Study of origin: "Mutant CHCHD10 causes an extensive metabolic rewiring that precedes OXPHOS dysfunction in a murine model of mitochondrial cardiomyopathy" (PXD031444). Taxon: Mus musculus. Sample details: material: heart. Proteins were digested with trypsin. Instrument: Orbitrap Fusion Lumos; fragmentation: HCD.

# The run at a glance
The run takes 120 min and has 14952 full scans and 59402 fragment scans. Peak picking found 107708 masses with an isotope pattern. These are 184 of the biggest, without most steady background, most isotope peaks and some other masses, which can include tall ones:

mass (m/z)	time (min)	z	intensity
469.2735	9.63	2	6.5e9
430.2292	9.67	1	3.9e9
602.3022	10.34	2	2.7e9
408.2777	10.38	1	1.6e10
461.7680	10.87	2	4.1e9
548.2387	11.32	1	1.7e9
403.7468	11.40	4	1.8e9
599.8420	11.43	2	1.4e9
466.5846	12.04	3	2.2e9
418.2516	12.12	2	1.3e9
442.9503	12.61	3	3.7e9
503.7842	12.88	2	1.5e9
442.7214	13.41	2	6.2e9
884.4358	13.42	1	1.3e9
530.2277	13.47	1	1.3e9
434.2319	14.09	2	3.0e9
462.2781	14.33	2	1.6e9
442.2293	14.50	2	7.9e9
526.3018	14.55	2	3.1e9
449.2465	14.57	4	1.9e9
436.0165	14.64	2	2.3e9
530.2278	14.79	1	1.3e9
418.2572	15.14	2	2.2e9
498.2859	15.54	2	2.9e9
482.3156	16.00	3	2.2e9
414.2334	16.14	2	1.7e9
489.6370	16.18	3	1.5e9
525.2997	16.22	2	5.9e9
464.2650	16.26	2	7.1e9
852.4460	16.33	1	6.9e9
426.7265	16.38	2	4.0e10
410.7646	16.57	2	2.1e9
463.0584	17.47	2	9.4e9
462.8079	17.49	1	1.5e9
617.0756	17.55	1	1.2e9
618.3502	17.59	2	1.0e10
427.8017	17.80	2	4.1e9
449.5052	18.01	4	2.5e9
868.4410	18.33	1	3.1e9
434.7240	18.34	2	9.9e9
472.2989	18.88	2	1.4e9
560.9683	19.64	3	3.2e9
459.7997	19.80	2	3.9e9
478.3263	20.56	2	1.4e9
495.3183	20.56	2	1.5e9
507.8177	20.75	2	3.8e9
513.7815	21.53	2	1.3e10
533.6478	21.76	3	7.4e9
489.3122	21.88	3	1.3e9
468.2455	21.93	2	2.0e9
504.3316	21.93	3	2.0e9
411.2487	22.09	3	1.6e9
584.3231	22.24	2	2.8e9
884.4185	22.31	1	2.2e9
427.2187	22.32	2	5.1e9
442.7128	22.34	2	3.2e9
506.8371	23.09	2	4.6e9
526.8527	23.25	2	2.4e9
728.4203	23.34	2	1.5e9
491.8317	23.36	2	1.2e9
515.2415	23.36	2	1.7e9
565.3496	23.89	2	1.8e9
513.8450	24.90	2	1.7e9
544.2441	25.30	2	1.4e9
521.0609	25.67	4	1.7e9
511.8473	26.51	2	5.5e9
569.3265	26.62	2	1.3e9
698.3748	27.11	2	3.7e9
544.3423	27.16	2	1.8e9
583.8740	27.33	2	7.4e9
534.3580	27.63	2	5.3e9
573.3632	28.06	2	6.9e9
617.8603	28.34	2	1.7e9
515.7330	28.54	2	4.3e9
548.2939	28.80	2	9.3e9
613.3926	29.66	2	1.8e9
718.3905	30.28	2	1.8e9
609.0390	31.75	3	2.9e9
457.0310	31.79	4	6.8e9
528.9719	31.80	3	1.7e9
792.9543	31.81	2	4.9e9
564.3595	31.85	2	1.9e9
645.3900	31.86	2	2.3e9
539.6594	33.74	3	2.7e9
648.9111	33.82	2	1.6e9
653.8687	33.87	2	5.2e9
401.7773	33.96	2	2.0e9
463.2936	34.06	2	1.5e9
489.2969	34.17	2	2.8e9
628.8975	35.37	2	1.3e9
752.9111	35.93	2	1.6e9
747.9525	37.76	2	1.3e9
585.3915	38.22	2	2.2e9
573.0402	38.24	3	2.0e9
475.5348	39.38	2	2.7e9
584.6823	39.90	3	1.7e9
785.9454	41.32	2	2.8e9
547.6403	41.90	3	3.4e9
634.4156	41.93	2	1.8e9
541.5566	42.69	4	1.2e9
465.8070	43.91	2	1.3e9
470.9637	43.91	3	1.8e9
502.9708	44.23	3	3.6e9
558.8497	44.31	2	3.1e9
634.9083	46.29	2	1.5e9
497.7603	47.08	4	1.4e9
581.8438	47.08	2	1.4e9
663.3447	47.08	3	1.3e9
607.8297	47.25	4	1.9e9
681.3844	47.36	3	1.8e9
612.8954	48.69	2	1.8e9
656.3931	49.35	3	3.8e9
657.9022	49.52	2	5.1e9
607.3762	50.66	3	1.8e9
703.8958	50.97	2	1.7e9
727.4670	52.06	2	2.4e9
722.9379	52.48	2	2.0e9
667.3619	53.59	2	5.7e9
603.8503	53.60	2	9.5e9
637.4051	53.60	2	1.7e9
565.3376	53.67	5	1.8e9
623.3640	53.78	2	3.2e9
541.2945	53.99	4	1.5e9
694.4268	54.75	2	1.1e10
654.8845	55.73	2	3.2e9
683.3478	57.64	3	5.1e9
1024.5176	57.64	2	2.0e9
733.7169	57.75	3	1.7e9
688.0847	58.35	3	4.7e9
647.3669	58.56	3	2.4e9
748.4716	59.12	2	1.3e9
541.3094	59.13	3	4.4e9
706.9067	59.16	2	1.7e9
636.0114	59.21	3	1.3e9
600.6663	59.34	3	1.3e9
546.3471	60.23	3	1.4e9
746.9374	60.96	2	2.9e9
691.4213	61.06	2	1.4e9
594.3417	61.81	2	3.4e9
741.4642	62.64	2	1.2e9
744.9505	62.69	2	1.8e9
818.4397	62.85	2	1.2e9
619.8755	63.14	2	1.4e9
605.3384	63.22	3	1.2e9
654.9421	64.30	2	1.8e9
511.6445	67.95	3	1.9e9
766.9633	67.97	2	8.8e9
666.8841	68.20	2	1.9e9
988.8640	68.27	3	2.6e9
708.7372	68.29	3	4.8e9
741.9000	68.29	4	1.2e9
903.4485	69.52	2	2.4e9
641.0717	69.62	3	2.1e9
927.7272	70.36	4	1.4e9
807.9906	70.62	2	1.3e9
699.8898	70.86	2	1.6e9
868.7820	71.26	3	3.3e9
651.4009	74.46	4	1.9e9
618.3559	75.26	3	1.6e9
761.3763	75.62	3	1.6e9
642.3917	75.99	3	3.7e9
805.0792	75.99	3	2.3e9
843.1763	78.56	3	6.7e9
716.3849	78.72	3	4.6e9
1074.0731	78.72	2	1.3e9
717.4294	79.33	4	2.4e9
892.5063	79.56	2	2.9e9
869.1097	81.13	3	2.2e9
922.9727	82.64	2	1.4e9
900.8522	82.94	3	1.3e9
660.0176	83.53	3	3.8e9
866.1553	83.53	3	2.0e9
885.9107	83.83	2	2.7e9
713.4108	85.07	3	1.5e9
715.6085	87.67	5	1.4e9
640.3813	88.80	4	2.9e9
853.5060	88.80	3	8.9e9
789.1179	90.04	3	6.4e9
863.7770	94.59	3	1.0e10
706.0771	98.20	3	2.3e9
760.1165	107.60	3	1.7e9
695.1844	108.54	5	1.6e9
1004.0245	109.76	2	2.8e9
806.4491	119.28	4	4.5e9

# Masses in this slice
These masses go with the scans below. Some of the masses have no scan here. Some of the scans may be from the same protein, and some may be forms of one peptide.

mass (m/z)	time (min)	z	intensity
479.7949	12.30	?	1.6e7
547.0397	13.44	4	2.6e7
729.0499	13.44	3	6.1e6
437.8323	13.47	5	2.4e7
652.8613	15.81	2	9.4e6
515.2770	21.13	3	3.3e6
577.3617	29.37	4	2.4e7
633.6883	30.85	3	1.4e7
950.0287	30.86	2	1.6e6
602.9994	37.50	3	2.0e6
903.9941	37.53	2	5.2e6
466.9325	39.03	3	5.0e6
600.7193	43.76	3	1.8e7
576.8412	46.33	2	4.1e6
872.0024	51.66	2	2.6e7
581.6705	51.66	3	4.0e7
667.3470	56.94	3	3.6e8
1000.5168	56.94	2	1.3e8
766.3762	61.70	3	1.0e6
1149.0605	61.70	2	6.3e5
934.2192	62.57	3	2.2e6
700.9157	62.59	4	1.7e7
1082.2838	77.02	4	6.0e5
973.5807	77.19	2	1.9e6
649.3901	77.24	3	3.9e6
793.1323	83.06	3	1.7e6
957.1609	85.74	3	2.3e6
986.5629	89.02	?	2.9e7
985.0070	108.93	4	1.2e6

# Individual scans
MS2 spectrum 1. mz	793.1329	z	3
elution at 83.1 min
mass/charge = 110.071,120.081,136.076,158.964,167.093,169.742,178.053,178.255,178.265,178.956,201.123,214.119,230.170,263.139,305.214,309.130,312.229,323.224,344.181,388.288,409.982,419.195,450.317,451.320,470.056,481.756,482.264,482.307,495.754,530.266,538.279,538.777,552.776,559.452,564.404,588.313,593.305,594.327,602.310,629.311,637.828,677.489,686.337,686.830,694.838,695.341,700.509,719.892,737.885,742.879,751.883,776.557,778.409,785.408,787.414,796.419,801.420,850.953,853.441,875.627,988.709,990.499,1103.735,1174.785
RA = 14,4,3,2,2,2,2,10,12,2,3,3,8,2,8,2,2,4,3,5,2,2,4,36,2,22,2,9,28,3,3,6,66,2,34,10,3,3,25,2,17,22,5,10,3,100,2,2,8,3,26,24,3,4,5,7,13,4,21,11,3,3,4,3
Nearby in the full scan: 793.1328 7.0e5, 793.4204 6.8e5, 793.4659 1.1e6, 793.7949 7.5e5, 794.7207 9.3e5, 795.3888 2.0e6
Ranked matches:
  [TMTpro]-GTMTTGHNVADLVVILK[TMTpro] (near certain, 99%)
Source protein: Interleukin enhancer-binding factor 2 (Ilf2, Q9CXY6)
Identified fragments:
m/z 695.34: b11^2+
m/z 552.78: b8^2+
m/z 451.32: y1
m/z 564.40: y2
m/z 495.75: b7^2+
m/z 751.88: b12^2+
m/z 602.31: b9^2+
m/z 776.56: y4
m/z 677.49: y3
m/z 853.44: b6
m/z 637.83: b10^2+
m/z 110.07: imm H
m/z 801.42: b13^2+
m/z 875.63: y5
m/z 686.83: b11-17^2+
m/z 305.21: tag ion
m/z 796.42: b5
m/z 686.34: b11-18^2+
m/z 850.95: b14^2+
m/z 1103.74: y7
m/z 742.88: b12-18^2+
m/z 990.50: b7
m/z 593.31: b9-18^2+
m/z 594.33: b3
m/z 778.41: b5-18
m/z 988.71: y6
m/z 214.12: internal NV
m/z 309.13: internal GHN
m/z 629.31: b10-17^2+
m/z 312.23: internal LVV

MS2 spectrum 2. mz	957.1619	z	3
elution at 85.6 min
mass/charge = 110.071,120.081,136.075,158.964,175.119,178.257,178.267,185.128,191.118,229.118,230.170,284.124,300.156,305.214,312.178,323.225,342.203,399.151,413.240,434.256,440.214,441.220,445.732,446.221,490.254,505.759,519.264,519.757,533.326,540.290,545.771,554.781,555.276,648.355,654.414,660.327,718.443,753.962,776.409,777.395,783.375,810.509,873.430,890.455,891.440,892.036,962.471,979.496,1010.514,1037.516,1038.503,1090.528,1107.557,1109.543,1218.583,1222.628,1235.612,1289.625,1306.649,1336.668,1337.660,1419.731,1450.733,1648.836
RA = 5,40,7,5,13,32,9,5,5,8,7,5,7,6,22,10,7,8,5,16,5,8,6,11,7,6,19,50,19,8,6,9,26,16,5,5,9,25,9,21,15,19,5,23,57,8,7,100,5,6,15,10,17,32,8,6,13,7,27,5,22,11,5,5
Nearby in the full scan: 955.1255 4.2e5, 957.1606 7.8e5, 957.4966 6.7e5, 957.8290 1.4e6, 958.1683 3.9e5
Ranked matches:
  [TMTpro]-EVN[Deamidated]ENFAIDLIAQQPVNEVEHR (near certain, 98%)
Source protein: NADH dehydrogenase [ubiquinone] iron-sulfur protein 6, mitochondrial (Ndufs6, P52503)
Identified fragments:
m/z 979.50: y8
m/z 891.44: b5
m/z 120.08: imm F
m/z 1109.54: b7
m/z 1306.65: y11
m/z 1337.66: b9
m/z 312.18: y2
m/z 777.40: b4
m/z 533.33: b2
m/z 1107.56: y9
m/z 434.26: b1
m/z 648.36: b3
m/z 783.38: y6
m/z 1038.50: b6
m/z 175.12: y1
m/z 1235.61: y10
m/z 1419.73: y12
m/z 1090.53: y9-17
m/z 229.12: internal ID
m/z 441.22: y3
m/z 1218.58: y10-17
m/z 540.29: y4
m/z 1289.63: y11-17
m/z 342.20: internal IDL
m/z 490.25: y8^2+
m/z 300.16: internal AID
m/z 962.47: y8-17
m/z 1222.63: b8
m/z 545.77: y9-17^2+
m/z 305.21: tag ion
m/z 185.13: internal AI
m/z 440.21: internal PVNE
m/z 1010.51: a6
m/z 110.07: imm H
m/z 873.43: b5-18
m/z 1450.73: b10
m/z 413.24: internal AIDL

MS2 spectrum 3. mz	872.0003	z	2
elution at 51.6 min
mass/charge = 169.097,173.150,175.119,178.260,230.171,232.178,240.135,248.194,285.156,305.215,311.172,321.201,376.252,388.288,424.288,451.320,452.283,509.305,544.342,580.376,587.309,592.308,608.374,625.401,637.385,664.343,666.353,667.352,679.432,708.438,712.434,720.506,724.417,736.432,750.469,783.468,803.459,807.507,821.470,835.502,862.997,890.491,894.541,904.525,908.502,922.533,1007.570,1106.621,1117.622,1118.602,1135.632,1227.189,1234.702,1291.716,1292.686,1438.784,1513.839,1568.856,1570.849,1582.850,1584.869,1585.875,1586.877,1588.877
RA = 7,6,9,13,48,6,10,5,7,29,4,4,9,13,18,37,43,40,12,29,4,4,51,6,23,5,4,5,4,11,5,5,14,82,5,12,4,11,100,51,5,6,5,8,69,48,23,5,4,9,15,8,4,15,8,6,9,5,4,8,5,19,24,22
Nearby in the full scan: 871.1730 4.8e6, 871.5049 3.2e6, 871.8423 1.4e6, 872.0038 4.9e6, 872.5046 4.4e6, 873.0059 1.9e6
Ranked matches:
  [TMTpro]-FGVQVSPSGEK[TMTpro] (near certain, 99%)
Source protein: NADH dehydrogenase [ubiquinone] iron-sulfur protein 6, mitochondrial (Ndufs6, P52503)
Identified fragments:
m/z 821.47: y5
m/z 736.43: b4
m/z 908.50: y6
m/z 608.37: b3
m/z 835.50: b5
m/z 922.53: b6
m/z 452.28: b1
m/z 509.31: b2
m/z 451.32: y1
m/z 305.22: tag ion
m/z 580.38: a3
m/z 1007.57: y7
m/z 637.39: y3
m/z 424.29: a1
m/z 1135.63: y8
m/z 1291.72: y10
m/z 724.42: y4
m/z 708.44: a4
m/z 807.51: a5
m/z 1118.60: y8-17
m/z 904.53: b6-18
m/z 1292.69: b10
m/z 285.16: internal GVQ
m/z 890.49: y6-18
m/z 894.54: a6
m/z 1106.62: b8
m/z 863.00: parent-18^2+
m/z 1117.62: y8-18
m/z 1234.70: y9
m/z 803.46: y5-18

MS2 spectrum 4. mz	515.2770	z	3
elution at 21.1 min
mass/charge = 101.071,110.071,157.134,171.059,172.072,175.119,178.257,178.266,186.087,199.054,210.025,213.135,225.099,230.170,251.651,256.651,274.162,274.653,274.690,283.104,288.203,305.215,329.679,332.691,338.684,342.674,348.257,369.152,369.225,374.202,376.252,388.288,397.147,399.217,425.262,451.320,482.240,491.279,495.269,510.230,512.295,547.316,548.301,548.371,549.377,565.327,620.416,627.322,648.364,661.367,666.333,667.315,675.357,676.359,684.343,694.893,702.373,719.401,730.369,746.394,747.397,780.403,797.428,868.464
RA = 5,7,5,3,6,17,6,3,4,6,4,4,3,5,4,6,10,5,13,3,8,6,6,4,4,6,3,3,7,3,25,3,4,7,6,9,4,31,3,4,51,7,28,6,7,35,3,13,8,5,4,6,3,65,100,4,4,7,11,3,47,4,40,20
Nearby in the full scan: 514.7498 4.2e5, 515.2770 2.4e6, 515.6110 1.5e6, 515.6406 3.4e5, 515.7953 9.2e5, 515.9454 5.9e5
Ranked matches:
  [TMTpro]-ADGQALGDSHLR (near certain, 99%)
Source protein: Ribonucleoprotein PTB-binding 1 (Raver1, Q9CW46)
Identified fragments:
m/z 684.34: y6
m/z 676.36: b4
m/z 512.30: y4
m/z 747.40: b5
m/z 797.43: y7
m/z 491.28: b2
m/z 548.30: b3
m/z 376.25: b1
m/z 868.46: y8
m/z 175.12: y1
m/z 627.32: y5
m/z 730.37: b5-17
m/z 648.36: a4
m/z 288.20: y2
m/z 399.22: y7^2+
m/z 719.40: a5
m/z 110.07: imm H
m/z 342.67: y6^2+
m/z 425.26: y3
m/z 305.22: tag ion
m/z 256.65: y4^2+
m/z 667.32: y6-17
m/z 101.07: imm Q
m/z 666.33: y6-18
m/z 397.15: internal GDSH
m/z 186.09: internal GQ
m/z 780.40: y7-17
m/z 213.14: y3^2+
m/z 495.27: y4-17
m/z 225.10: internal SH
m/z 348.26: a1

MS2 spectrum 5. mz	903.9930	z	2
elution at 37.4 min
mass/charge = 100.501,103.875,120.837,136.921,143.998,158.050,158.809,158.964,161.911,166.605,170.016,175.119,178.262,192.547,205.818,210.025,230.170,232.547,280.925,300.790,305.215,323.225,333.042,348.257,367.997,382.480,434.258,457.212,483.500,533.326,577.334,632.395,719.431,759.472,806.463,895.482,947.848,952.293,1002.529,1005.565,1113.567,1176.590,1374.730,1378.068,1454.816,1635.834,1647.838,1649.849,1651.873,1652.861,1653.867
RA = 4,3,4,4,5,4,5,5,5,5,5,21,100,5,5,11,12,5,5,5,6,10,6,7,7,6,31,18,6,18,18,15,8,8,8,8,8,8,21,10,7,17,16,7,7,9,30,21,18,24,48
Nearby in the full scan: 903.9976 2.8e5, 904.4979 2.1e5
Ranked matches:
  [TMTpro]-EVVSSPTPESTTLR (near certain, 99%)
Source protein: Striated muscle-specific serine/threonine-protein kinase (Speg, Q62407)
Identified fragments:
m/z 434.26: b1
m/z 175.12: y1
m/z 533.33: b2
m/z 577.33: y5
m/z 632.40: b3
m/z 806.46: b5
m/z 719.43: b4
m/z 895.48: parent-17^2+
m/z 305.22: tag ion

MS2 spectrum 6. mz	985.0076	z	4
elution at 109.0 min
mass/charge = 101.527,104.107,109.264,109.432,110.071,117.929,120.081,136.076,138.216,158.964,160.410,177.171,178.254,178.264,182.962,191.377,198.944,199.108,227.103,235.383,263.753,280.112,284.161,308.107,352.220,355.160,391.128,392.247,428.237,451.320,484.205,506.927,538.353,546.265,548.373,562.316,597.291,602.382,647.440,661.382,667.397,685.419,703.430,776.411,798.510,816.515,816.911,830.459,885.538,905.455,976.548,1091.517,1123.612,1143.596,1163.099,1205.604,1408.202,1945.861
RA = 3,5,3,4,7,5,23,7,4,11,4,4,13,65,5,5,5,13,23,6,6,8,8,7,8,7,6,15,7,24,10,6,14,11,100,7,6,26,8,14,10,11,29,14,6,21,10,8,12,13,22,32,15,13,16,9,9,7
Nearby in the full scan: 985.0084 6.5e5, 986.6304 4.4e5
Ranked matches:
  [TMTpro]-SPLTIC[Carbamidomethyl]FPEYTGPSAFTEAVAHIQGQYESK[TMTpro] (very likely, 90%)
Source protein: a variant or close relative of Guanine nucleotide-binding protein G(o) subunit alpha (Gnao1, P18872)
Identified fragments:
m/z 703.43: b4
m/z 602.38: b3
m/z 451.32: y1
m/z 120.08: imm F
m/z 976.55: b6
m/z 816.52: b5
m/z 1123.61: b7
m/z 392.25: b1
m/z 538.35: y2
m/z 1143.60: y7
m/z 685.42: b4-18
m/z 667.40: y3
m/z 830.46: y4
m/z 110.07: imm H
m/z 136.08: imm Y
m/z 798.51: b5-18

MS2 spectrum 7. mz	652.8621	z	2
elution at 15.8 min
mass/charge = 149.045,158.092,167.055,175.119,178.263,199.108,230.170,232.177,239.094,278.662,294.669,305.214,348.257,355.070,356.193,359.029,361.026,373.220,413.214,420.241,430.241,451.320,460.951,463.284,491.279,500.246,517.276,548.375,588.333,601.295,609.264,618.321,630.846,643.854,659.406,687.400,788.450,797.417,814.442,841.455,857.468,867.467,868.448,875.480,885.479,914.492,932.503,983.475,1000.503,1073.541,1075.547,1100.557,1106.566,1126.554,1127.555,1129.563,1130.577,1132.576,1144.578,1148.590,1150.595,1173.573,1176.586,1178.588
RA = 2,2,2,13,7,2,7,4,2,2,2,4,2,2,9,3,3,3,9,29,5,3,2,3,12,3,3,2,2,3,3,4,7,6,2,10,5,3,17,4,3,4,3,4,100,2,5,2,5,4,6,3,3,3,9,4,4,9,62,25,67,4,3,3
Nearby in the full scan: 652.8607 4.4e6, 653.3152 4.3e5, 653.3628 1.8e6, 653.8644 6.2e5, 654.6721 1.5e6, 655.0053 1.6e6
Ranked matches:
  [TMTpro]-DAPVTSGPTR (near certain, 99%)
Source protein: Striated muscle-specific serine/threonine-protein kinase (Speg, Q62407)
Identified fragments:
m/z 885.48: y9
m/z 420.24: b1
m/z 814.44: y8
m/z 175.12: y1
m/z 491.28: b2
m/z 687.40: b4
m/z 356.19: y3-17
m/z 413.21: y4-17
m/z 643.85: parent-18^2+
m/z 430.24: y4
m/z 932.50: b7
m/z 788.45: b5
m/z 867.47: y9-18
m/z 618.32: y6
m/z 875.48: b6
m/z 305.21: tag ion
m/z 500.25: y5-17
m/z 463.28: a2
m/z 868.45: y9-17
m/z 517.28: y5
m/z 373.22: y3
m/z 601.30: y6-17
m/z 857.47: b6-18
m/z 797.42: y8-17
m/z 914.49: b7-18
m/z 158.09: y1-17
m/z 588.33: b3
m/z 199.11: internal PT
m/z 659.41: a4

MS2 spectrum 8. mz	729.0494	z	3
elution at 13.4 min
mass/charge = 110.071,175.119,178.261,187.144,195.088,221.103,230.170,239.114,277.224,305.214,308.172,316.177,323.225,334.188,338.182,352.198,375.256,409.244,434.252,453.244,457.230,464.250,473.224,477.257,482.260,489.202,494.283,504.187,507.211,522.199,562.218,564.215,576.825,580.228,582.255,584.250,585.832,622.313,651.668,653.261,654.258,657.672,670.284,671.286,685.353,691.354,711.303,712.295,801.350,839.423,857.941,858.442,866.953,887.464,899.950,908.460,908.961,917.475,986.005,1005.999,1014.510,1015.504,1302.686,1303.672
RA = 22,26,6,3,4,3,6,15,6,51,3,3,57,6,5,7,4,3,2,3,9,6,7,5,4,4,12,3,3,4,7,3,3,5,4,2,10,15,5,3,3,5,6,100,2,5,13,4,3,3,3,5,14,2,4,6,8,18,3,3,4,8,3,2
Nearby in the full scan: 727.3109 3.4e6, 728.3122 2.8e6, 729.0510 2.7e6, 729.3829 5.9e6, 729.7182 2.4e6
Ranked matches:
  ITHTGQVYDEK[TMTpro]DYRR (very likely, 90%)
Source protein: NADH dehydrogenase [ubiquinone] iron-sulfur protein 6, mitochondrial (Ndufs6, P52503)
Identified fragments:
m/z 305.21: tag ion
m/z 175.12: y1
m/z 110.07: imm H
m/z 917.48: y12^2+
m/z 866.95: y11^2+
m/z 494.28: y3
m/z 585.83: y6^2+
m/z 908.96: y12-17^2+
m/z 352.20: b3
m/z 334.19: b3-18
m/z 858.44: y11-17^2+
m/z 477.26: y3-17
m/z 691.35: y14^3+
m/z 657.67: y13^3+
m/z 986.01: y13^2+
m/z 187.14: a2
m/z 857.94: y11-18^2+
m/z 453.24: b4
m/z 507.21: internal VYDE
m/z 576.83: y6-18^2+

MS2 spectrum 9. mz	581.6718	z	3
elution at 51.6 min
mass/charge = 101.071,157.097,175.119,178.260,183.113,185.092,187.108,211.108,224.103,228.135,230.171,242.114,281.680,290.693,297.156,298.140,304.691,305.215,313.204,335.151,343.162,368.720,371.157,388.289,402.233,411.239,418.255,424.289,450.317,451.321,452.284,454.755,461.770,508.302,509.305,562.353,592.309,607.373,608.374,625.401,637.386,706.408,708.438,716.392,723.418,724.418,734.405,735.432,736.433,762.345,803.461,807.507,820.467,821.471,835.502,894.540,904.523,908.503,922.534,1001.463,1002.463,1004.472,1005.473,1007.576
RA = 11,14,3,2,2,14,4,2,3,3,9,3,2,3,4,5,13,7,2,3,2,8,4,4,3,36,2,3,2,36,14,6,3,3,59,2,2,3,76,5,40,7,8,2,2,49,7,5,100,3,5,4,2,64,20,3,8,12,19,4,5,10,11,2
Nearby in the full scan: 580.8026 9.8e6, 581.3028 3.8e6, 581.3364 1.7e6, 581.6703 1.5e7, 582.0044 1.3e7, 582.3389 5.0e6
The same neutral mass as scan 3, at another charge and at about the same time. The peaks in common include that scan's b5, b6, y1, y3, y4, y5, y6 and y7.
Ranked matches:
  [TMTpro]-FGVQVSPSGEK[TMTpro] (near certain, 99%)
Source protein: NADH dehydrogenase [ubiquinone] iron-sulfur protein 6, mitochondrial (Ndufs6, P52503)
Identified fragments:
m/z 736.43: b4
m/z 608.37: b3
m/z 821.47: y5
m/z 509.31: b2
m/z 724.42: y4
m/z 637.39: y3
m/z 451.32: y1
m/z 411.24: y5^2+
m/z 835.50: b5
m/z 922.53: b6
m/z 452.28: b1
m/z 157.10: internal GV
m/z 185.09: internal SP
m/z 908.50: y6
m/z 101.07: imm Q
m/z 904.52: b6-18
m/z 708.44: a4
m/z 305.22: tag ion
m/z 706.41: y4-18
m/z 454.76: y6^2+
m/z 803.46: y5-18
m/z 187.11: internal VS
m/z 807.51: a5
m/z 371.16: internal PSGE
m/z 224.10: internal PSG-18
m/z 894.54: a6
m/z 228.14: internal VQ
m/z 402.23: y5-18^2+
m/z 424.29: a1
m/z 242.11: internal PSG
m/z 562.35: y2-18
m/z 281.68: y2-18^2+
m/z 1007.58: y7

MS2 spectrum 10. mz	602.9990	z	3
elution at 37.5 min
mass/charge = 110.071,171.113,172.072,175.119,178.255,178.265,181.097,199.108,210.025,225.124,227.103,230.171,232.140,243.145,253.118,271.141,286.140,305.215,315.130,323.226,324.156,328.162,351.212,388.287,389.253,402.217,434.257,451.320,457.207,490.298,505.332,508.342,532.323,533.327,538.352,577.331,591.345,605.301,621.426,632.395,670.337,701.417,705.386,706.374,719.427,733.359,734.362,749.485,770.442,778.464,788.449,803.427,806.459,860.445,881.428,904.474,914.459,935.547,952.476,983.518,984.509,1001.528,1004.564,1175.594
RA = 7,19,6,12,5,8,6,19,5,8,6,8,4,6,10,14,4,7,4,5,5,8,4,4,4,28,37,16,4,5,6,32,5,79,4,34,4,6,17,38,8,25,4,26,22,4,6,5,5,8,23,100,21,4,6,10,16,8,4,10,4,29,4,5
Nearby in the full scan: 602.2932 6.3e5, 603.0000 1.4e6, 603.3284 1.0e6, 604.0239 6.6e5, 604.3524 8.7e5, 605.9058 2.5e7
Same neutral mass as scan 5, at another charge and at about the same time. Recurring here: scan 5's b1, b2, b3, b4, b5, y1 and y5.
Ranked matches:
  [TMTpro]-EVVSSPTPESTTLR (near certain, 99%)
Source protein: Striated muscle-specific serine/threonine-protein kinase (Speg, Q62407)
Identified fragments:
m/z 803.43: y7
m/z 533.33: b2
m/z 632.40: b3
m/z 434.26: b1
m/z 577.33: y5
m/z 1001.53: y9
m/z 402.22: y7^2+
m/z 706.37: y6
m/z 701.42: b4-18
m/z 788.45: b5-18
m/z 719.43: b4
m/z 806.46: b5
m/z 199.11: internal PT
m/z 171.11: internal PT-28
m/z 175.12: y1
m/z 983.52: y9-18
m/z 904.47: y8
m/z 778.46: a5
m/z 305.22: tag ion
m/z 227.10: internal PE
m/z 181.10: internal PT-18
m/z 505.33: a2
m/z 1175.59: y11
m/z 490.30: y4
m/z 984.51: y9-17
m/z 286.14: internal SPT
m/z 1004.56: b7
m/z 389.25: y3

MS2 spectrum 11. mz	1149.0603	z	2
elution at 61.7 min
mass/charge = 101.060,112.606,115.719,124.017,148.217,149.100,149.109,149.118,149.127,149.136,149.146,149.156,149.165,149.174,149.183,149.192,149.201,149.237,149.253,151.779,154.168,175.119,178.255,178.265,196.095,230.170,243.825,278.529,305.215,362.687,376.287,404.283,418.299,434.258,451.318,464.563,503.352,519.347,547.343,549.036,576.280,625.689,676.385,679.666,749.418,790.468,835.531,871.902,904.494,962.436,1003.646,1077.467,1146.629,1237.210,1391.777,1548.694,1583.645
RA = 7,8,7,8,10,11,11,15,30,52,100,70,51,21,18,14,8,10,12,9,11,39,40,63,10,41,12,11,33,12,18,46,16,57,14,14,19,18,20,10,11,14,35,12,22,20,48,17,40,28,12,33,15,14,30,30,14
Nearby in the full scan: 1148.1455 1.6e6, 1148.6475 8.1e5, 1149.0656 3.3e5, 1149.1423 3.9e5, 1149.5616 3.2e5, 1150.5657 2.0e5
Ranked matches:
  [TMTpro]-VVMDGVISDDEC[Carbamidomethyl]QELQR (very likely, 85%)
Source protein: Prolyl 3-hydroxylase 1 (P3h1, Q3V1T4)
Identified fragments:
m/z 404.28: b1
m/z 175.12: y1
m/z 305.22: tag ion
m/z 1077.47: y8
m/z 1548.69: y13
m/z 962.44: y7
m/z 749.42: b4
m/z 503.35: b2
m/z 376.29: a1

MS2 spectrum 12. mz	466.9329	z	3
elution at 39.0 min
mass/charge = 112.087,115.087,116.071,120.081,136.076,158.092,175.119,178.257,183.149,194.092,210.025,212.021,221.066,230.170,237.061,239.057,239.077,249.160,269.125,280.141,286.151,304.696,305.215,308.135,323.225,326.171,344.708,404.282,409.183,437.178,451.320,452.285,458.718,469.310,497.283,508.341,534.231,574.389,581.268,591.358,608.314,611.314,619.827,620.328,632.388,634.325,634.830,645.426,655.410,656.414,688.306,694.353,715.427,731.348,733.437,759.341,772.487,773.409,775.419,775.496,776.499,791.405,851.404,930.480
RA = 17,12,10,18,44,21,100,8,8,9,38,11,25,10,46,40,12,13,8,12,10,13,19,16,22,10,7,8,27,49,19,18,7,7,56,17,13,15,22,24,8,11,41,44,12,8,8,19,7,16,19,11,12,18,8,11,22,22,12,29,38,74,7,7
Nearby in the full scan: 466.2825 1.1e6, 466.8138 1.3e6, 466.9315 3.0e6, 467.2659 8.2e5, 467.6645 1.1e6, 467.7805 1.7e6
Ranked matches:
  [TMTpro]-FRPLDYQR (near certain, 99%)
Source protein: Thiamine-triphosphatase (Thtpa, Q8JZL3)
Identified fragments:
m/z 175.12: y1
m/z 791.41: y6
m/z 136.08: imm Y
m/z 591.36: b2-17
m/z 581.27: y4
m/z 158.09: y1-17
m/z 305.22: tag ion
m/z 452.29: b1
m/z 120.08: imm F
m/z 112.09: imm R-17
m/z 304.70: b2^2+
m/z 694.35: y5
m/z 326.17: internal PLD
m/z 286.15: y2-17
m/z 344.71: b3-17^2+
m/z 930.48: y7-17

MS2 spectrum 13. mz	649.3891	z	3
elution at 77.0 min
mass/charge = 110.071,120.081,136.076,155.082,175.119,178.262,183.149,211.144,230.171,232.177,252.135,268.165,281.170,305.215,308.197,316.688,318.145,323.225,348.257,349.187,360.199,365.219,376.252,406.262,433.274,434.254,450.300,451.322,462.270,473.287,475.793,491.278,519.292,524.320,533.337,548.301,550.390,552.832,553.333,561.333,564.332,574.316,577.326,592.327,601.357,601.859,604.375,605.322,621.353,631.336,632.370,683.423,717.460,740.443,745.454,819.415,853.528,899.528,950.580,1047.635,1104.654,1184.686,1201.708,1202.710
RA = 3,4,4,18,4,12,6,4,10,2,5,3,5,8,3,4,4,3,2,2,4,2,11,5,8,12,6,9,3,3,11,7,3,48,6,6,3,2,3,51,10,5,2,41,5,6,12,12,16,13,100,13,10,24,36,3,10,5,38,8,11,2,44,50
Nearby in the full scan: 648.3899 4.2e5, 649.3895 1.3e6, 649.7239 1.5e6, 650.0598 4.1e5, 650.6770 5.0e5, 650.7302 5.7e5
Ranked matches:
  [TMTpro]-AGQAIPGPPLGPILGQR (near certain, 99%)
Source protein: Large ribosomal subunit protein uL11m (Mrpl11, Q9CQF0)
Identified fragments:
m/z 632.37: b4
m/z 561.33: b3
m/z 1202.71: y12 isotope
m/z 524.32: y10^2+
m/z 1201.71: y12
m/z 950.58: y9
m/z 745.45: b5
m/z 740.44: y7
m/z 155.08: internal PG
m/z 683.42: y6
m/z 604.38: a4
m/z 475.79: y9^2+
m/z 1104.65: y11
m/z 376.25: b1
m/z 853.53: y8
m/z 717.46: a5
m/z 305.22: tag ion
m/z 433.27: b2
m/z 1047.64: y10
m/z 183.15: internal IP-28
m/z 601.86: y12^2+ isotope
m/z 533.34: a3
m/z 252.14: internal PGP
m/z 601.36: y12^2+
m/z 899.53: b7
m/z 360.20: y3
m/z 211.14: internal IP
m/z 175.12: y1
m/z 473.29: y4
m/z 268.17: internal IPG
m/z 462.27: internal PGPPL
m/z 519.29: internal PGPPLG
m/z 553.33: y11^2+ isotope
m/z 308.20: internal PPL
m/z 348.26: a1
m/z 349.19: internal PGPP
m/z 1184.69: y12-17
m/z 552.83: y11^2+
m/z 365.22: internal IPGP

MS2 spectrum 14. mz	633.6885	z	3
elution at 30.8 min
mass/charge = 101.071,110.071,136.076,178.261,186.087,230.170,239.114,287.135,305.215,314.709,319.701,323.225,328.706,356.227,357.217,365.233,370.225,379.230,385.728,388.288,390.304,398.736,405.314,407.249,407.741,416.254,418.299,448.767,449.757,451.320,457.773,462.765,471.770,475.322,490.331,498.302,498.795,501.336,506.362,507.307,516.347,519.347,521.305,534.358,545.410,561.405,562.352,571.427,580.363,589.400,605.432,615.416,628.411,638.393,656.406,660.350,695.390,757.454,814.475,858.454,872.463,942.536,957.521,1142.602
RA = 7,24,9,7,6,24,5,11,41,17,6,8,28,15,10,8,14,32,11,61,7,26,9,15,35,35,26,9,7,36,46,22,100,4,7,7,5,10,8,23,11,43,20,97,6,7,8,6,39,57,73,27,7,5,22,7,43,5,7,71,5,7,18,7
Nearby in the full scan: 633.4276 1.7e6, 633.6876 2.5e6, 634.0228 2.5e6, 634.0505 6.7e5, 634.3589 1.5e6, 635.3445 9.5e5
Ranked matches:
  [TMTpro]-ITHTGQVYDEK[TMTpro] (near certain, 99%)
Source protein: NADH dehydrogenase [ubiquinone] iron-sulfur protein 6, mitochondrial (Ndufs6, P52503)
Identified fragments:
m/z 471.77: b6^2+
m/z 858.45: y4
m/z 519.35: b2
m/z 695.39: y3
m/z 305.22: tag ion
m/z 580.36: y2
m/z 451.32: y1
m/z 407.74: b5^2+
m/z 379.23: b4^2+
m/z 328.71: b3^2+
m/z 418.30: b1
m/z 398.74: b5-18^2+
m/z 110.07: imm H
m/z 656.41: b3
m/z 462.77: b6-18^2+
m/z 521.31: b7^2+
m/z 957.52: y5
m/z 370.23: b4-18^2+
m/z 287.14: internal TGQ
m/z 501.34: b2-18
m/z 136.08: imm Y
m/z 562.35: y2-18
m/z 628.41: a3
m/z 1142.60: y7
m/z 814.48: b5
m/z 942.54: b6
m/z 660.35: b9^2+
m/z 390.30: a1
m/z 101.07: imm Q
m/z 319.70: b3-18^2+
m/z 186.09: internal GQ
m/z 638.39: b3-18
m/z 239.11: internal TH
m/z 757.45: b4

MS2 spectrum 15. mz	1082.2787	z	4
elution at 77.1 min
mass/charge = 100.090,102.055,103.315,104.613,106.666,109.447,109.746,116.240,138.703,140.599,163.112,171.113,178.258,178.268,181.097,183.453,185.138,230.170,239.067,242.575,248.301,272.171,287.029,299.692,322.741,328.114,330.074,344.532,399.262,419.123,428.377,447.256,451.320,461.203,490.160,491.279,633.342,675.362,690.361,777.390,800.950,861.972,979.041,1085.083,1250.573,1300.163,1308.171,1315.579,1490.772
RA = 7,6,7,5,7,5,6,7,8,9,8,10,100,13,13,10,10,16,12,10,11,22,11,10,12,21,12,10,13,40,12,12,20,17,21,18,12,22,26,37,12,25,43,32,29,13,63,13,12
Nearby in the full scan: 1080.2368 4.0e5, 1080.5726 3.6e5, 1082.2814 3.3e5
Ranked matches:
  [TMTpro]-GEPSTSEEEPTFDPGYEPDWAVISTVRPQPHLAEPR picked at isotope +1 (toss-up, 60%)
Source protein: TBC1 domain family member 17 (Tbc1d17, Q8BYH7), if the peptide is right
Identified fragments:
m/z 1308.17: y23^2+
m/z 979.04: y17^2+
m/z 1085.08: y19^2+
m/z 1250.57: b9
m/z 272.17: y2
m/z 675.36: b4
m/z 491.28: b2
m/z 461.20: internal PTFD
m/z 800.95: y14^2+
m/z 102.06: imm E

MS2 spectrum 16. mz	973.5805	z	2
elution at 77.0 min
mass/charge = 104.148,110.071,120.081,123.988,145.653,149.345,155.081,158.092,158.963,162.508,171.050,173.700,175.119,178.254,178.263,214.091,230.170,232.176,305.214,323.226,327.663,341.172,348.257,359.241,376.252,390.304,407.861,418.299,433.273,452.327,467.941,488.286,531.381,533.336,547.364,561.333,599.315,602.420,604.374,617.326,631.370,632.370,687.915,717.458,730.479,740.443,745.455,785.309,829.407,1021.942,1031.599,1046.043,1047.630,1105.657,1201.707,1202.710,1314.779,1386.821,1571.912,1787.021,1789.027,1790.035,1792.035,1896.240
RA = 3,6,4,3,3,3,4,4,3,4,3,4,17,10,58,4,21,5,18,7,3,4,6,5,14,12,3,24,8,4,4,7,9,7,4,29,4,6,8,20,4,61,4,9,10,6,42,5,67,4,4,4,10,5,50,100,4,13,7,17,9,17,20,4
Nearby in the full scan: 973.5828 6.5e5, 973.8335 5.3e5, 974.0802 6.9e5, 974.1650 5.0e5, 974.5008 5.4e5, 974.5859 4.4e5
Same neutral mass as scan 13, at another charge and at about the same time. Recurring here: scan 13's b2, b3, b4, b5, y1, y7, y10 and y12.
Ranked matches:
  [TMTpro]-AGQAIPGPPLGPILGQR (near certain, 99%)
Source protein: Large ribosomal subunit protein uL11m (Mrpl11, Q9CQF0)
Identified fragments:
m/z 632.37: b4
m/z 1201.71: y12
m/z 745.46: b5
m/z 561.33: b3
m/z 305.21: tag ion
m/z 175.12: y1
m/z 376.25: b1
m/z 1047.63: y10
m/z 717.46: a5
m/z 604.37: a4
m/z 433.27: b2
m/z 533.34: a3
m/z 740.44: y7
m/z 348.26: a1
m/z 158.09: y1-17

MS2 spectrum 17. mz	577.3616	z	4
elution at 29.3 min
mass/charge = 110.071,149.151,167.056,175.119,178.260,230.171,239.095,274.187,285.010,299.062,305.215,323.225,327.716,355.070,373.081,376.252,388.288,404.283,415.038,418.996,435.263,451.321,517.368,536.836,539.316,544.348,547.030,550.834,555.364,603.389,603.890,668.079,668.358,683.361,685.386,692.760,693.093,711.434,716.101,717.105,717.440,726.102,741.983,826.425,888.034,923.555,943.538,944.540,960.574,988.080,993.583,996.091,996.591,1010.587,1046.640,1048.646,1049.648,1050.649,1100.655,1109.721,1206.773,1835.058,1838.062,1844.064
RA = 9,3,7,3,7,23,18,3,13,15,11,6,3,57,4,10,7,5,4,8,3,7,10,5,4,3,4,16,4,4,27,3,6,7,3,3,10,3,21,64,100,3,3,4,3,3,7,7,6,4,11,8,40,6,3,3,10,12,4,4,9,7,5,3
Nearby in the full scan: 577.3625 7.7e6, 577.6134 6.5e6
Ranked matches:
  [TMTpro]-AYEK[TMTpro]PPEK[TMTpro]K[TMTpro] (very likely, 90%)
Source protein: Interleukin enhancer-binding factor 2 (Ilf2, Q9CXY6)
Identified fragments:
m/z 603.89: y5^2+
m/z 550.83: b4^2+
m/z 305.22: tag ion
m/z 376.25: b1
m/z 1206.77: y5
m/z 451.32: y1
m/z 668.36: b3
m/z 539.32: b2
m/z 1109.72: y4
m/z 547.03: y6^3+
m/z 1100.66: b4
m/z 555.36: y4^2+

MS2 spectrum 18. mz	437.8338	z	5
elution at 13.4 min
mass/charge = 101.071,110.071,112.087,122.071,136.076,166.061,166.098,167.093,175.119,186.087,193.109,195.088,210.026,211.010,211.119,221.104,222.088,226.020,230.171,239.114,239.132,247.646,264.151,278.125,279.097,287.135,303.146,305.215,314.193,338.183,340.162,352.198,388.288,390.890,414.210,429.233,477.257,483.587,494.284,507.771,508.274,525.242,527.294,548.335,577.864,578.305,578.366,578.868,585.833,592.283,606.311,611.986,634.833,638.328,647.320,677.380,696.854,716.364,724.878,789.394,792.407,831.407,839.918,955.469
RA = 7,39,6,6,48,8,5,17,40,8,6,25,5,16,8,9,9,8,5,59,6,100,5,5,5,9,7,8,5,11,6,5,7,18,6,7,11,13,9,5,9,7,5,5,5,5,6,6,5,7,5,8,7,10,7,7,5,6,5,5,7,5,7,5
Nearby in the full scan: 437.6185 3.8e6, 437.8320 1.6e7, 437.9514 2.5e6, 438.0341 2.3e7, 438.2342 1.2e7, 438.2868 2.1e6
Same neutral mass as scan 8, at another charge and at about the same time. Shared peaks include scan 8's b3, y1, y3 and y6^2+.
Ranked matches:
  ITHTGQVYDEK[TMTpro]DYRR (near certain, 99%)
Source protein: NADH dehydrogenase [ubiquinone] iron-sulfur protein 6, mitochondrial (Ndufs6, P52503)
Identified fragments:
m/z 247.65: y3^2+
m/z 239.11: internal TH
m/z 136.08: imm Y
m/z 175.12: y1
m/z 110.07: imm H
m/z 390.89: y6^3+
m/z 483.59: y8^3+
m/z 477.26: y3-17
m/z 638.33: b6
m/z 494.28: y3
m/z 287.14: internal TGQ
m/z 221.10: internal TH-18
m/z 305.22: tag ion
m/z 611.99: y12^3+
m/z 186.09: internal GQ
m/z 211.12: internal TH-28
m/z 677.38: internal DEK[TMTpro]
m/z 429.23: y7^3+
m/z 792.41: internal DEK[TMTpro]D
m/z 592.28: y4-17
m/z 634.83: y7-17^2+
m/z 101.07: imm Q
m/z 716.36: y8-17^2+
m/z 112.09: imm R-17
m/z 239.13: y3-17^2+
m/z 340.16: internal THT
m/z 352.20: b3
m/z 578.31: y11^3+
m/z 314.19: y2-17
m/z 585.83: y6^2+
m/z 279.10: internal YD
m/z 724.88: y8^2+
m/z 548.34: internal K[TMTpro]D

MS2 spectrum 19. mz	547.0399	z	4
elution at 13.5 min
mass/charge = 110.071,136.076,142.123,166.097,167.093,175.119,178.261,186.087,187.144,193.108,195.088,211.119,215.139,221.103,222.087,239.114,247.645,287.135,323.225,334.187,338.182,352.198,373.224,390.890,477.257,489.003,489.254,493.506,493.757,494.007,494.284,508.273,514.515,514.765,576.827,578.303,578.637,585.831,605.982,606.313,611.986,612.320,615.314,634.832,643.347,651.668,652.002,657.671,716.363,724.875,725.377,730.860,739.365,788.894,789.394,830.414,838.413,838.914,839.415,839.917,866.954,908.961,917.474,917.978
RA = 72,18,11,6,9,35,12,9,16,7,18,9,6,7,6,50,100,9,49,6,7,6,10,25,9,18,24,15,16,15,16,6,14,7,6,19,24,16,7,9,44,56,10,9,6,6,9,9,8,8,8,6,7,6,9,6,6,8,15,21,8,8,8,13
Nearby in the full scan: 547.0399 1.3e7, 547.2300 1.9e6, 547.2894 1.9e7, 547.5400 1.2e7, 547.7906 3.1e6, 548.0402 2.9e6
Same neutral mass as scan 18, in a different charge state and at about the same time. Recurring here: scan 18's y1, y3, y3^2+, y6^2+, y6^3+, y8^2+, y11^3+ and y12^3+.
Ranked matches:
  ITHTGQVYDEK[TMTpro]DYRR (near certain, 99%)
Source protein: NADH dehydrogenase [ubiquinone] iron-sulfur protein 6, mitochondrial (Ndufs6, P52503)
Identified fragments:
m/z 247.65: y3^2+
m/z 110.07: imm H
m/z 612.32: y12^3+ isotope
m/z 239.11: internal TH
m/z 611.99: y12^3+
m/z 175.12: y1
m/z 390.89: y6^3+
m/z 578.64: y11^3+ isotope
m/z 578.30: y11^3+
m/z 136.08: imm Y
m/z 493.76: y13^4+ isotope
m/z 494.28: y3
m/z 187.14: a2
m/z 585.83: y6^2+
m/z 494.01: y13^4+ 2nd isotope
m/z 493.51: y13^4+
m/z 917.98: y12^2+ isotope
m/z 657.67: y13^3+
m/z 287.14: internal TGQ
m/z 211.12: internal TH-28
m/z 186.09: internal GQ
m/z 477.26: y3-17
m/z 634.83: y7-17^2+
m/z 917.47: y12^2+
m/z 725.38: y8^2+ isotope
m/z 716.36: y8-17^2+
m/z 866.95: y11^2+
m/z 724.88: y8^2+
m/z 908.96: y12-17^2+
m/z 221.10: internal TH-18
m/z 215.14: b2
m/z 643.35: y7^2+
m/z 334.19: b3-18
m/z 352.20: b3
m/z 576.83: y6-18^2+

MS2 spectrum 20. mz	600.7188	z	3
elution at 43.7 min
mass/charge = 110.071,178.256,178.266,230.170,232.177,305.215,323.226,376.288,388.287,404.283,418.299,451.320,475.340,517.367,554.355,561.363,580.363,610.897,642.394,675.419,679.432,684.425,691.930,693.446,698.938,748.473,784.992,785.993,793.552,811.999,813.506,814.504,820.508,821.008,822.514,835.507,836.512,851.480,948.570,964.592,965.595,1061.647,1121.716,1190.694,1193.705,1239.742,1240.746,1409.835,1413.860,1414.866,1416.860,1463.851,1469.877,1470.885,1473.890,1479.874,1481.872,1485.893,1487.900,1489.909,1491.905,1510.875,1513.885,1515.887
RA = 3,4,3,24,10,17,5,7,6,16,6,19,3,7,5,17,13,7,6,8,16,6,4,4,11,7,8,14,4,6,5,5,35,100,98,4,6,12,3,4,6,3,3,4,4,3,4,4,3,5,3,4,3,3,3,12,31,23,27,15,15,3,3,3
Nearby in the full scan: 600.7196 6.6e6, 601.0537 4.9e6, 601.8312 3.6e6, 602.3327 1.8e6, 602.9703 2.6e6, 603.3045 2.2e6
Ranked matches:
  [TMTpro]-VLK[TMTpro]GDVEK[TMTpro] (near certain, 99%)
Source protein: Actin-related protein 2 (Actr2, P61161)
Identified fragments:
m/z 451.32: y1
m/z 561.36: b5^2+
m/z 305.22: tag ion
m/z 404.28: b1
m/z 679.43: y3
m/z 580.36: y2
m/z 851.48: y5
m/z 698.94: y7^2+
m/z 675.42: b7^2+
m/z 517.37: b2
m/z 610.90: b6^2+
m/z 376.29: a1
m/z 642.39: y6^2+
m/z 475.34: b3^2+
m/z 1121.72: b5

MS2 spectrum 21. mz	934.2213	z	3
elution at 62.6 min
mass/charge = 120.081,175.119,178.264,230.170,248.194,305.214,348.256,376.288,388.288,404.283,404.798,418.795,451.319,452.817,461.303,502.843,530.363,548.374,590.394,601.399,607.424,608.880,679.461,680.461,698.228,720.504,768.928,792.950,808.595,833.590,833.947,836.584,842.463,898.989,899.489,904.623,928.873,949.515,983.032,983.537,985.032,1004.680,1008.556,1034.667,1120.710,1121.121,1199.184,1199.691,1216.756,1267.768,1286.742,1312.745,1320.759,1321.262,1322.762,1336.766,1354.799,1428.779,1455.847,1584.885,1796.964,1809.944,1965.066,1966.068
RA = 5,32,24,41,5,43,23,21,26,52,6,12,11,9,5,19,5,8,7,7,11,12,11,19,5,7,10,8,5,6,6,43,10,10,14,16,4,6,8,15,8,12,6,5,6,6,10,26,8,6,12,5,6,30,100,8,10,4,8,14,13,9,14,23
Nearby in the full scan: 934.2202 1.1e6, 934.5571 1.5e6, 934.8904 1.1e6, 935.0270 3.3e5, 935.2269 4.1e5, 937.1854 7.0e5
Ranked matches:
  [TMTpro]-VK[TMTpro]PAPDETSFSEALLK[TMTpro]R (near certain, 99%)
Source protein: Interleukin enhancer-binding factor 2 (Ilf2, Q9CXY6)
Identified fragments:
m/z 404.28: b1
m/z 836.58: b2
m/z 305.21: tag ion
m/z 175.12: y1
m/z 1199.69: y16^2+ isotope
m/z 1966.07: y15 isotope
m/z 376.29: a1
m/z 502.84: b4^2+
m/z 904.62: y5
m/z 983.54: y15^2+ isotope
m/z 1965.07: y15
m/z 899.49: y13^2+ isotope
m/z 1584.89: y11
m/z 1796.96: y13
m/z 1004.68: b4
m/z 418.80: b2^2+
m/z 608.88: b6^2+
m/z 607.42: y2
m/z 1354.80: y9
m/z 1199.18: y16^2+
m/z 898.99: y13^2+
m/z 452.82: y5^2+
m/z 983.03: y15^2+
m/z 1216.76: b6
m/z 792.95: y11^2+
m/z 1455.85: y10
m/z 720.50: y3
m/z 601.40: internal K[TMTpro]PA
m/z 590.39: y2-17
m/z 1120.71: y7
m/z 1267.77: y8
m/z 833.59: y4
m/z 120.08: imm F
m/z 808.60: a2
m/z 530.36: internal K[TMTpro]P

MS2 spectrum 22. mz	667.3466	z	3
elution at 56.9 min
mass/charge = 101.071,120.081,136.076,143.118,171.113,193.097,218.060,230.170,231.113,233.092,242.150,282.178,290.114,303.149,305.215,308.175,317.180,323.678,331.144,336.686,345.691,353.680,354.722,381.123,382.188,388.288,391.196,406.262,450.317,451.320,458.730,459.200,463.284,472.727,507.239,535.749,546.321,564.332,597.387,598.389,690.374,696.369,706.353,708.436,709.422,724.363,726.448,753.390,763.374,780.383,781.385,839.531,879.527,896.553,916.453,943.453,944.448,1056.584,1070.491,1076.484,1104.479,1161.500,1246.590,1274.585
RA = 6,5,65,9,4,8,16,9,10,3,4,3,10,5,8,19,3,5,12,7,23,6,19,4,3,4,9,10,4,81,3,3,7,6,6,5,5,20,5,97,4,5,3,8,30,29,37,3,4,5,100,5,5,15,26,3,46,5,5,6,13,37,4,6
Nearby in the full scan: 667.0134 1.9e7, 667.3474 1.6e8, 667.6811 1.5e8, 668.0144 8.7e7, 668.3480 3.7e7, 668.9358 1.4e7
Ranked matches:
  [TMTpro]-TGTC[Carbamidomethyl]GYC[Carbamidomethyl]GLQFK[TMTpro] (near certain, 99%)
Source protein: NADH dehydrogenase [ubiquinone] iron-sulfur protein 6, mitochondrial (Ndufs6, P52503)
Identified fragments:
m/z 781.39: b5
m/z 598.39: y2
m/z 451.32: y1
m/z 136.08: imm Y
m/z 944.45: b6
m/z 1161.50: b8
m/z 726.45: y3
m/z 709.42: y3-17
m/z 724.36: b4
m/z 916.45: a6
m/z 564.33: b3
m/z 218.06: internal C[Carbamidomethyl]G
m/z 896.55: y5
m/z 1104.48: b7
m/z 331.14: internal C[Carbamidomethyl]GL
m/z 406.26: b1
m/z 143.12: internal GL-28
m/z 708.44: y3-18
m/z 305.22: tag ion
m/z 463.28: b2
m/z 1076.48: a7
m/z 101.07: imm Q
m/z 1274.59: b9
m/z 546.32: b3-18
m/z 120.08: imm F
m/z 696.37: a4
m/z 839.53: y4
m/z 1056.58: y6
m/z 879.53: y5-17
m/z 171.11: internal GL
m/z 1246.59: a9
m/z 763.37: b5-18
m/z 381.12: internal C[Carbamidomethyl]GY
m/z 242.15: internal LQ
m/z 706.35: b4-18
m/z 459.20: internal C[Carbamidomethyl]GLQ
m/z 753.39: a5

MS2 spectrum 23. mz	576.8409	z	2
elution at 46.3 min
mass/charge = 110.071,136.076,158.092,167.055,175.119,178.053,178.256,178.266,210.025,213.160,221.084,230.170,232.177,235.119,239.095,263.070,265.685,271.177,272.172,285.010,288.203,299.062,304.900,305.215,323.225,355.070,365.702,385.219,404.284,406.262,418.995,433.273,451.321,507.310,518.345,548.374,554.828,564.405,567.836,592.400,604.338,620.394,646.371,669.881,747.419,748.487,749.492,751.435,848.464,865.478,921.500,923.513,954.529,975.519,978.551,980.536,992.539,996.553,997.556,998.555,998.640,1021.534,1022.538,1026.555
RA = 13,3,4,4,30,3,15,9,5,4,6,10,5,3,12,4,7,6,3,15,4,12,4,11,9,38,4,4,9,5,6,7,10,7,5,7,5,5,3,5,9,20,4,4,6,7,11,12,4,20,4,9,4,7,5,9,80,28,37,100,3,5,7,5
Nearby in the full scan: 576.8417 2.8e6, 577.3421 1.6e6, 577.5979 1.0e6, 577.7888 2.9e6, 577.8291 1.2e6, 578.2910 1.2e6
Ranked matches:
  [TMTpro]-TTLMNIR (near certain, 99%)
Source protein: Striated muscle-specific serine/threonine-protein kinase (Speg, Q62407)
Identified fragments:
m/z 175.12: y1
m/z 865.48: b5
m/z 620.39: b3
m/z 751.44: b4
m/z 305.22: tag ion
m/z 507.31: b2
m/z 747.42: y6
m/z 271.18: y2-17
m/z 406.26: b1
m/z 592.40: a3
m/z 385.22: y3-17
m/z 158.09: y1-17
m/z 288.20: y2
m/z 365.70: y6-17^2+
m/z 646.37: y5
m/z 567.84: parent-18^2+

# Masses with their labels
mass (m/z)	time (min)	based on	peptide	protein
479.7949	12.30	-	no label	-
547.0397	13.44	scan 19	ITHTGQVYDEK[TMTpro]DYRR	Ndufs6
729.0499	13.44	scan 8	ITHTGQVYDEK[TMTpro]DYRR	Ndufs6
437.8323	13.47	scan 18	ITHTGQVYDEK[TMTpro]DYRR	Ndufs6
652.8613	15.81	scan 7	[TMTpro]-DAPVTSGPTR	Speg
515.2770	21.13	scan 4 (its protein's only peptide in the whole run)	[TMTpro]-ADGQALGDSHLR	Raver1 (rests on one peptide)
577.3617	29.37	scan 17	[TMTpro]-AYEK[TMTpro]PPEK[TMTpro]K[TMTpro]	Ilf2
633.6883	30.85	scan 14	[TMTpro]-ITHTGQVYDEK[TMTpro]	Ndufs6
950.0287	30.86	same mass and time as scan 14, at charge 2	[TMTpro]-ITHTGQVYDEK[TMTpro]	Ndufs6
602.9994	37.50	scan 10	[TMTpro]-EVVSSPTPESTTLR	Speg
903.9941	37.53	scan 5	[TMTpro]-EVVSSPTPESTTLR	Speg
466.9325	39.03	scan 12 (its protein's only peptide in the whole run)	[TMTpro]-FRPLDYQR	Thtpa (rests on one peptide)
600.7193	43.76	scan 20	[TMTpro]-VLK[TMTpro]GDVEK[TMTpro]	Actr2
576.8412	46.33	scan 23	[TMTpro]-TTLMNIR	Speg
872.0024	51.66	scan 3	[TMTpro]-FGVQVSPSGEK[TMTpro]	Ndufs6
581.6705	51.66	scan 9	[TMTpro]-FGVQVSPSGEK[TMTpro]	Ndufs6
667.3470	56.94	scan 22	[TMTpro]-TGTC[Carbamidomethyl]GYC[Carbamidomethyl]GLQFK[TMTpro]	Ndufs6
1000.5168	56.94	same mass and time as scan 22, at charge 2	[TMTpro]-TGTC[Carbamidomethyl]GYC[Carbamidomethyl]GLQFK[TMTpro]	Ndufs6
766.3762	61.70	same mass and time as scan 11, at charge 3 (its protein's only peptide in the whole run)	[TMTpro]-VVMDGVISDDEC[Carbamidomethyl]QELQR	P3h1 (rests on one peptide)
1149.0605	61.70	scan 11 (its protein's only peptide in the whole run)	[TMTpro]-VVMDGVISDDEC[Carbamidomethyl]QELQR	P3h1 (rests on one peptide)
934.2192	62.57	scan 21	[TMTpro]-VK[TMTpro]PAPDETSFSEALLK[TMTpro]R	Ilf2
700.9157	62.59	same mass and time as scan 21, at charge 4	[TMTpro]-VK[TMTpro]PAPDETSFSEALLK[TMTpro]R	Ilf2
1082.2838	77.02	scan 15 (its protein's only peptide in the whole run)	[TMTpro]-GEPSTSEEEPTFDPGYEPDWAVISTVRPQPHLAEPR picked at isotope +1 (uncertain)	Tbc1d17, if the peptide is right (rests on one peptide)
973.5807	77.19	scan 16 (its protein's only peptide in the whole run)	[TMTpro]-AGQAIPGPPLGPILGQR	Mrpl11 (rests on one peptide)
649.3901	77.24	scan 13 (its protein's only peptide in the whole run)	[TMTpro]-AGQAIPGPPLGPILGQR	Mrpl11 (rests on one peptide)
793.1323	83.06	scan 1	[TMTpro]-GTMTTGHNVADLVVILK[TMTpro]	Ilf2
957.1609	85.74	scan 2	[TMTpro]-EVN[Deamidated]ENFAIDLIAQQPVNEVEHR	Ndufs6
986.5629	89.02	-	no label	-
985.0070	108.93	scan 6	[TMTpro]-SPLTIC[Carbamidomethyl]FPEYTGPSAFTEAVAHIQGQYESK[TMTpro]	a variant or close relative of Gnao1

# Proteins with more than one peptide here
- Scans 1, 17 and 21: 3 peptides of Interleukin enhancer-binding factor 2 (Ilf2, Q9CXY6). These scans cover residues 44-60, 111-127 and 357-365 of its 390 residues.
- Scans 2, 3, 8, 9, 14, 18, 19 and 22: 5 peptides of NADH dehydrogenase [ubiquinone] iron-sulfur protein 6, mitochondrial (Ndufs6, P52503). These scans cover residues 20-45, 54-75 and 101-112 of its 116 residues.
- Scans 5, 7, 10 and 23: 3 peptides of Striated muscle-specific serine/threonine-protein kinase (Speg, Q62407). These scans cover residues 1809-1815, 2787-2796 and 2940-2953 of its 3262 residues.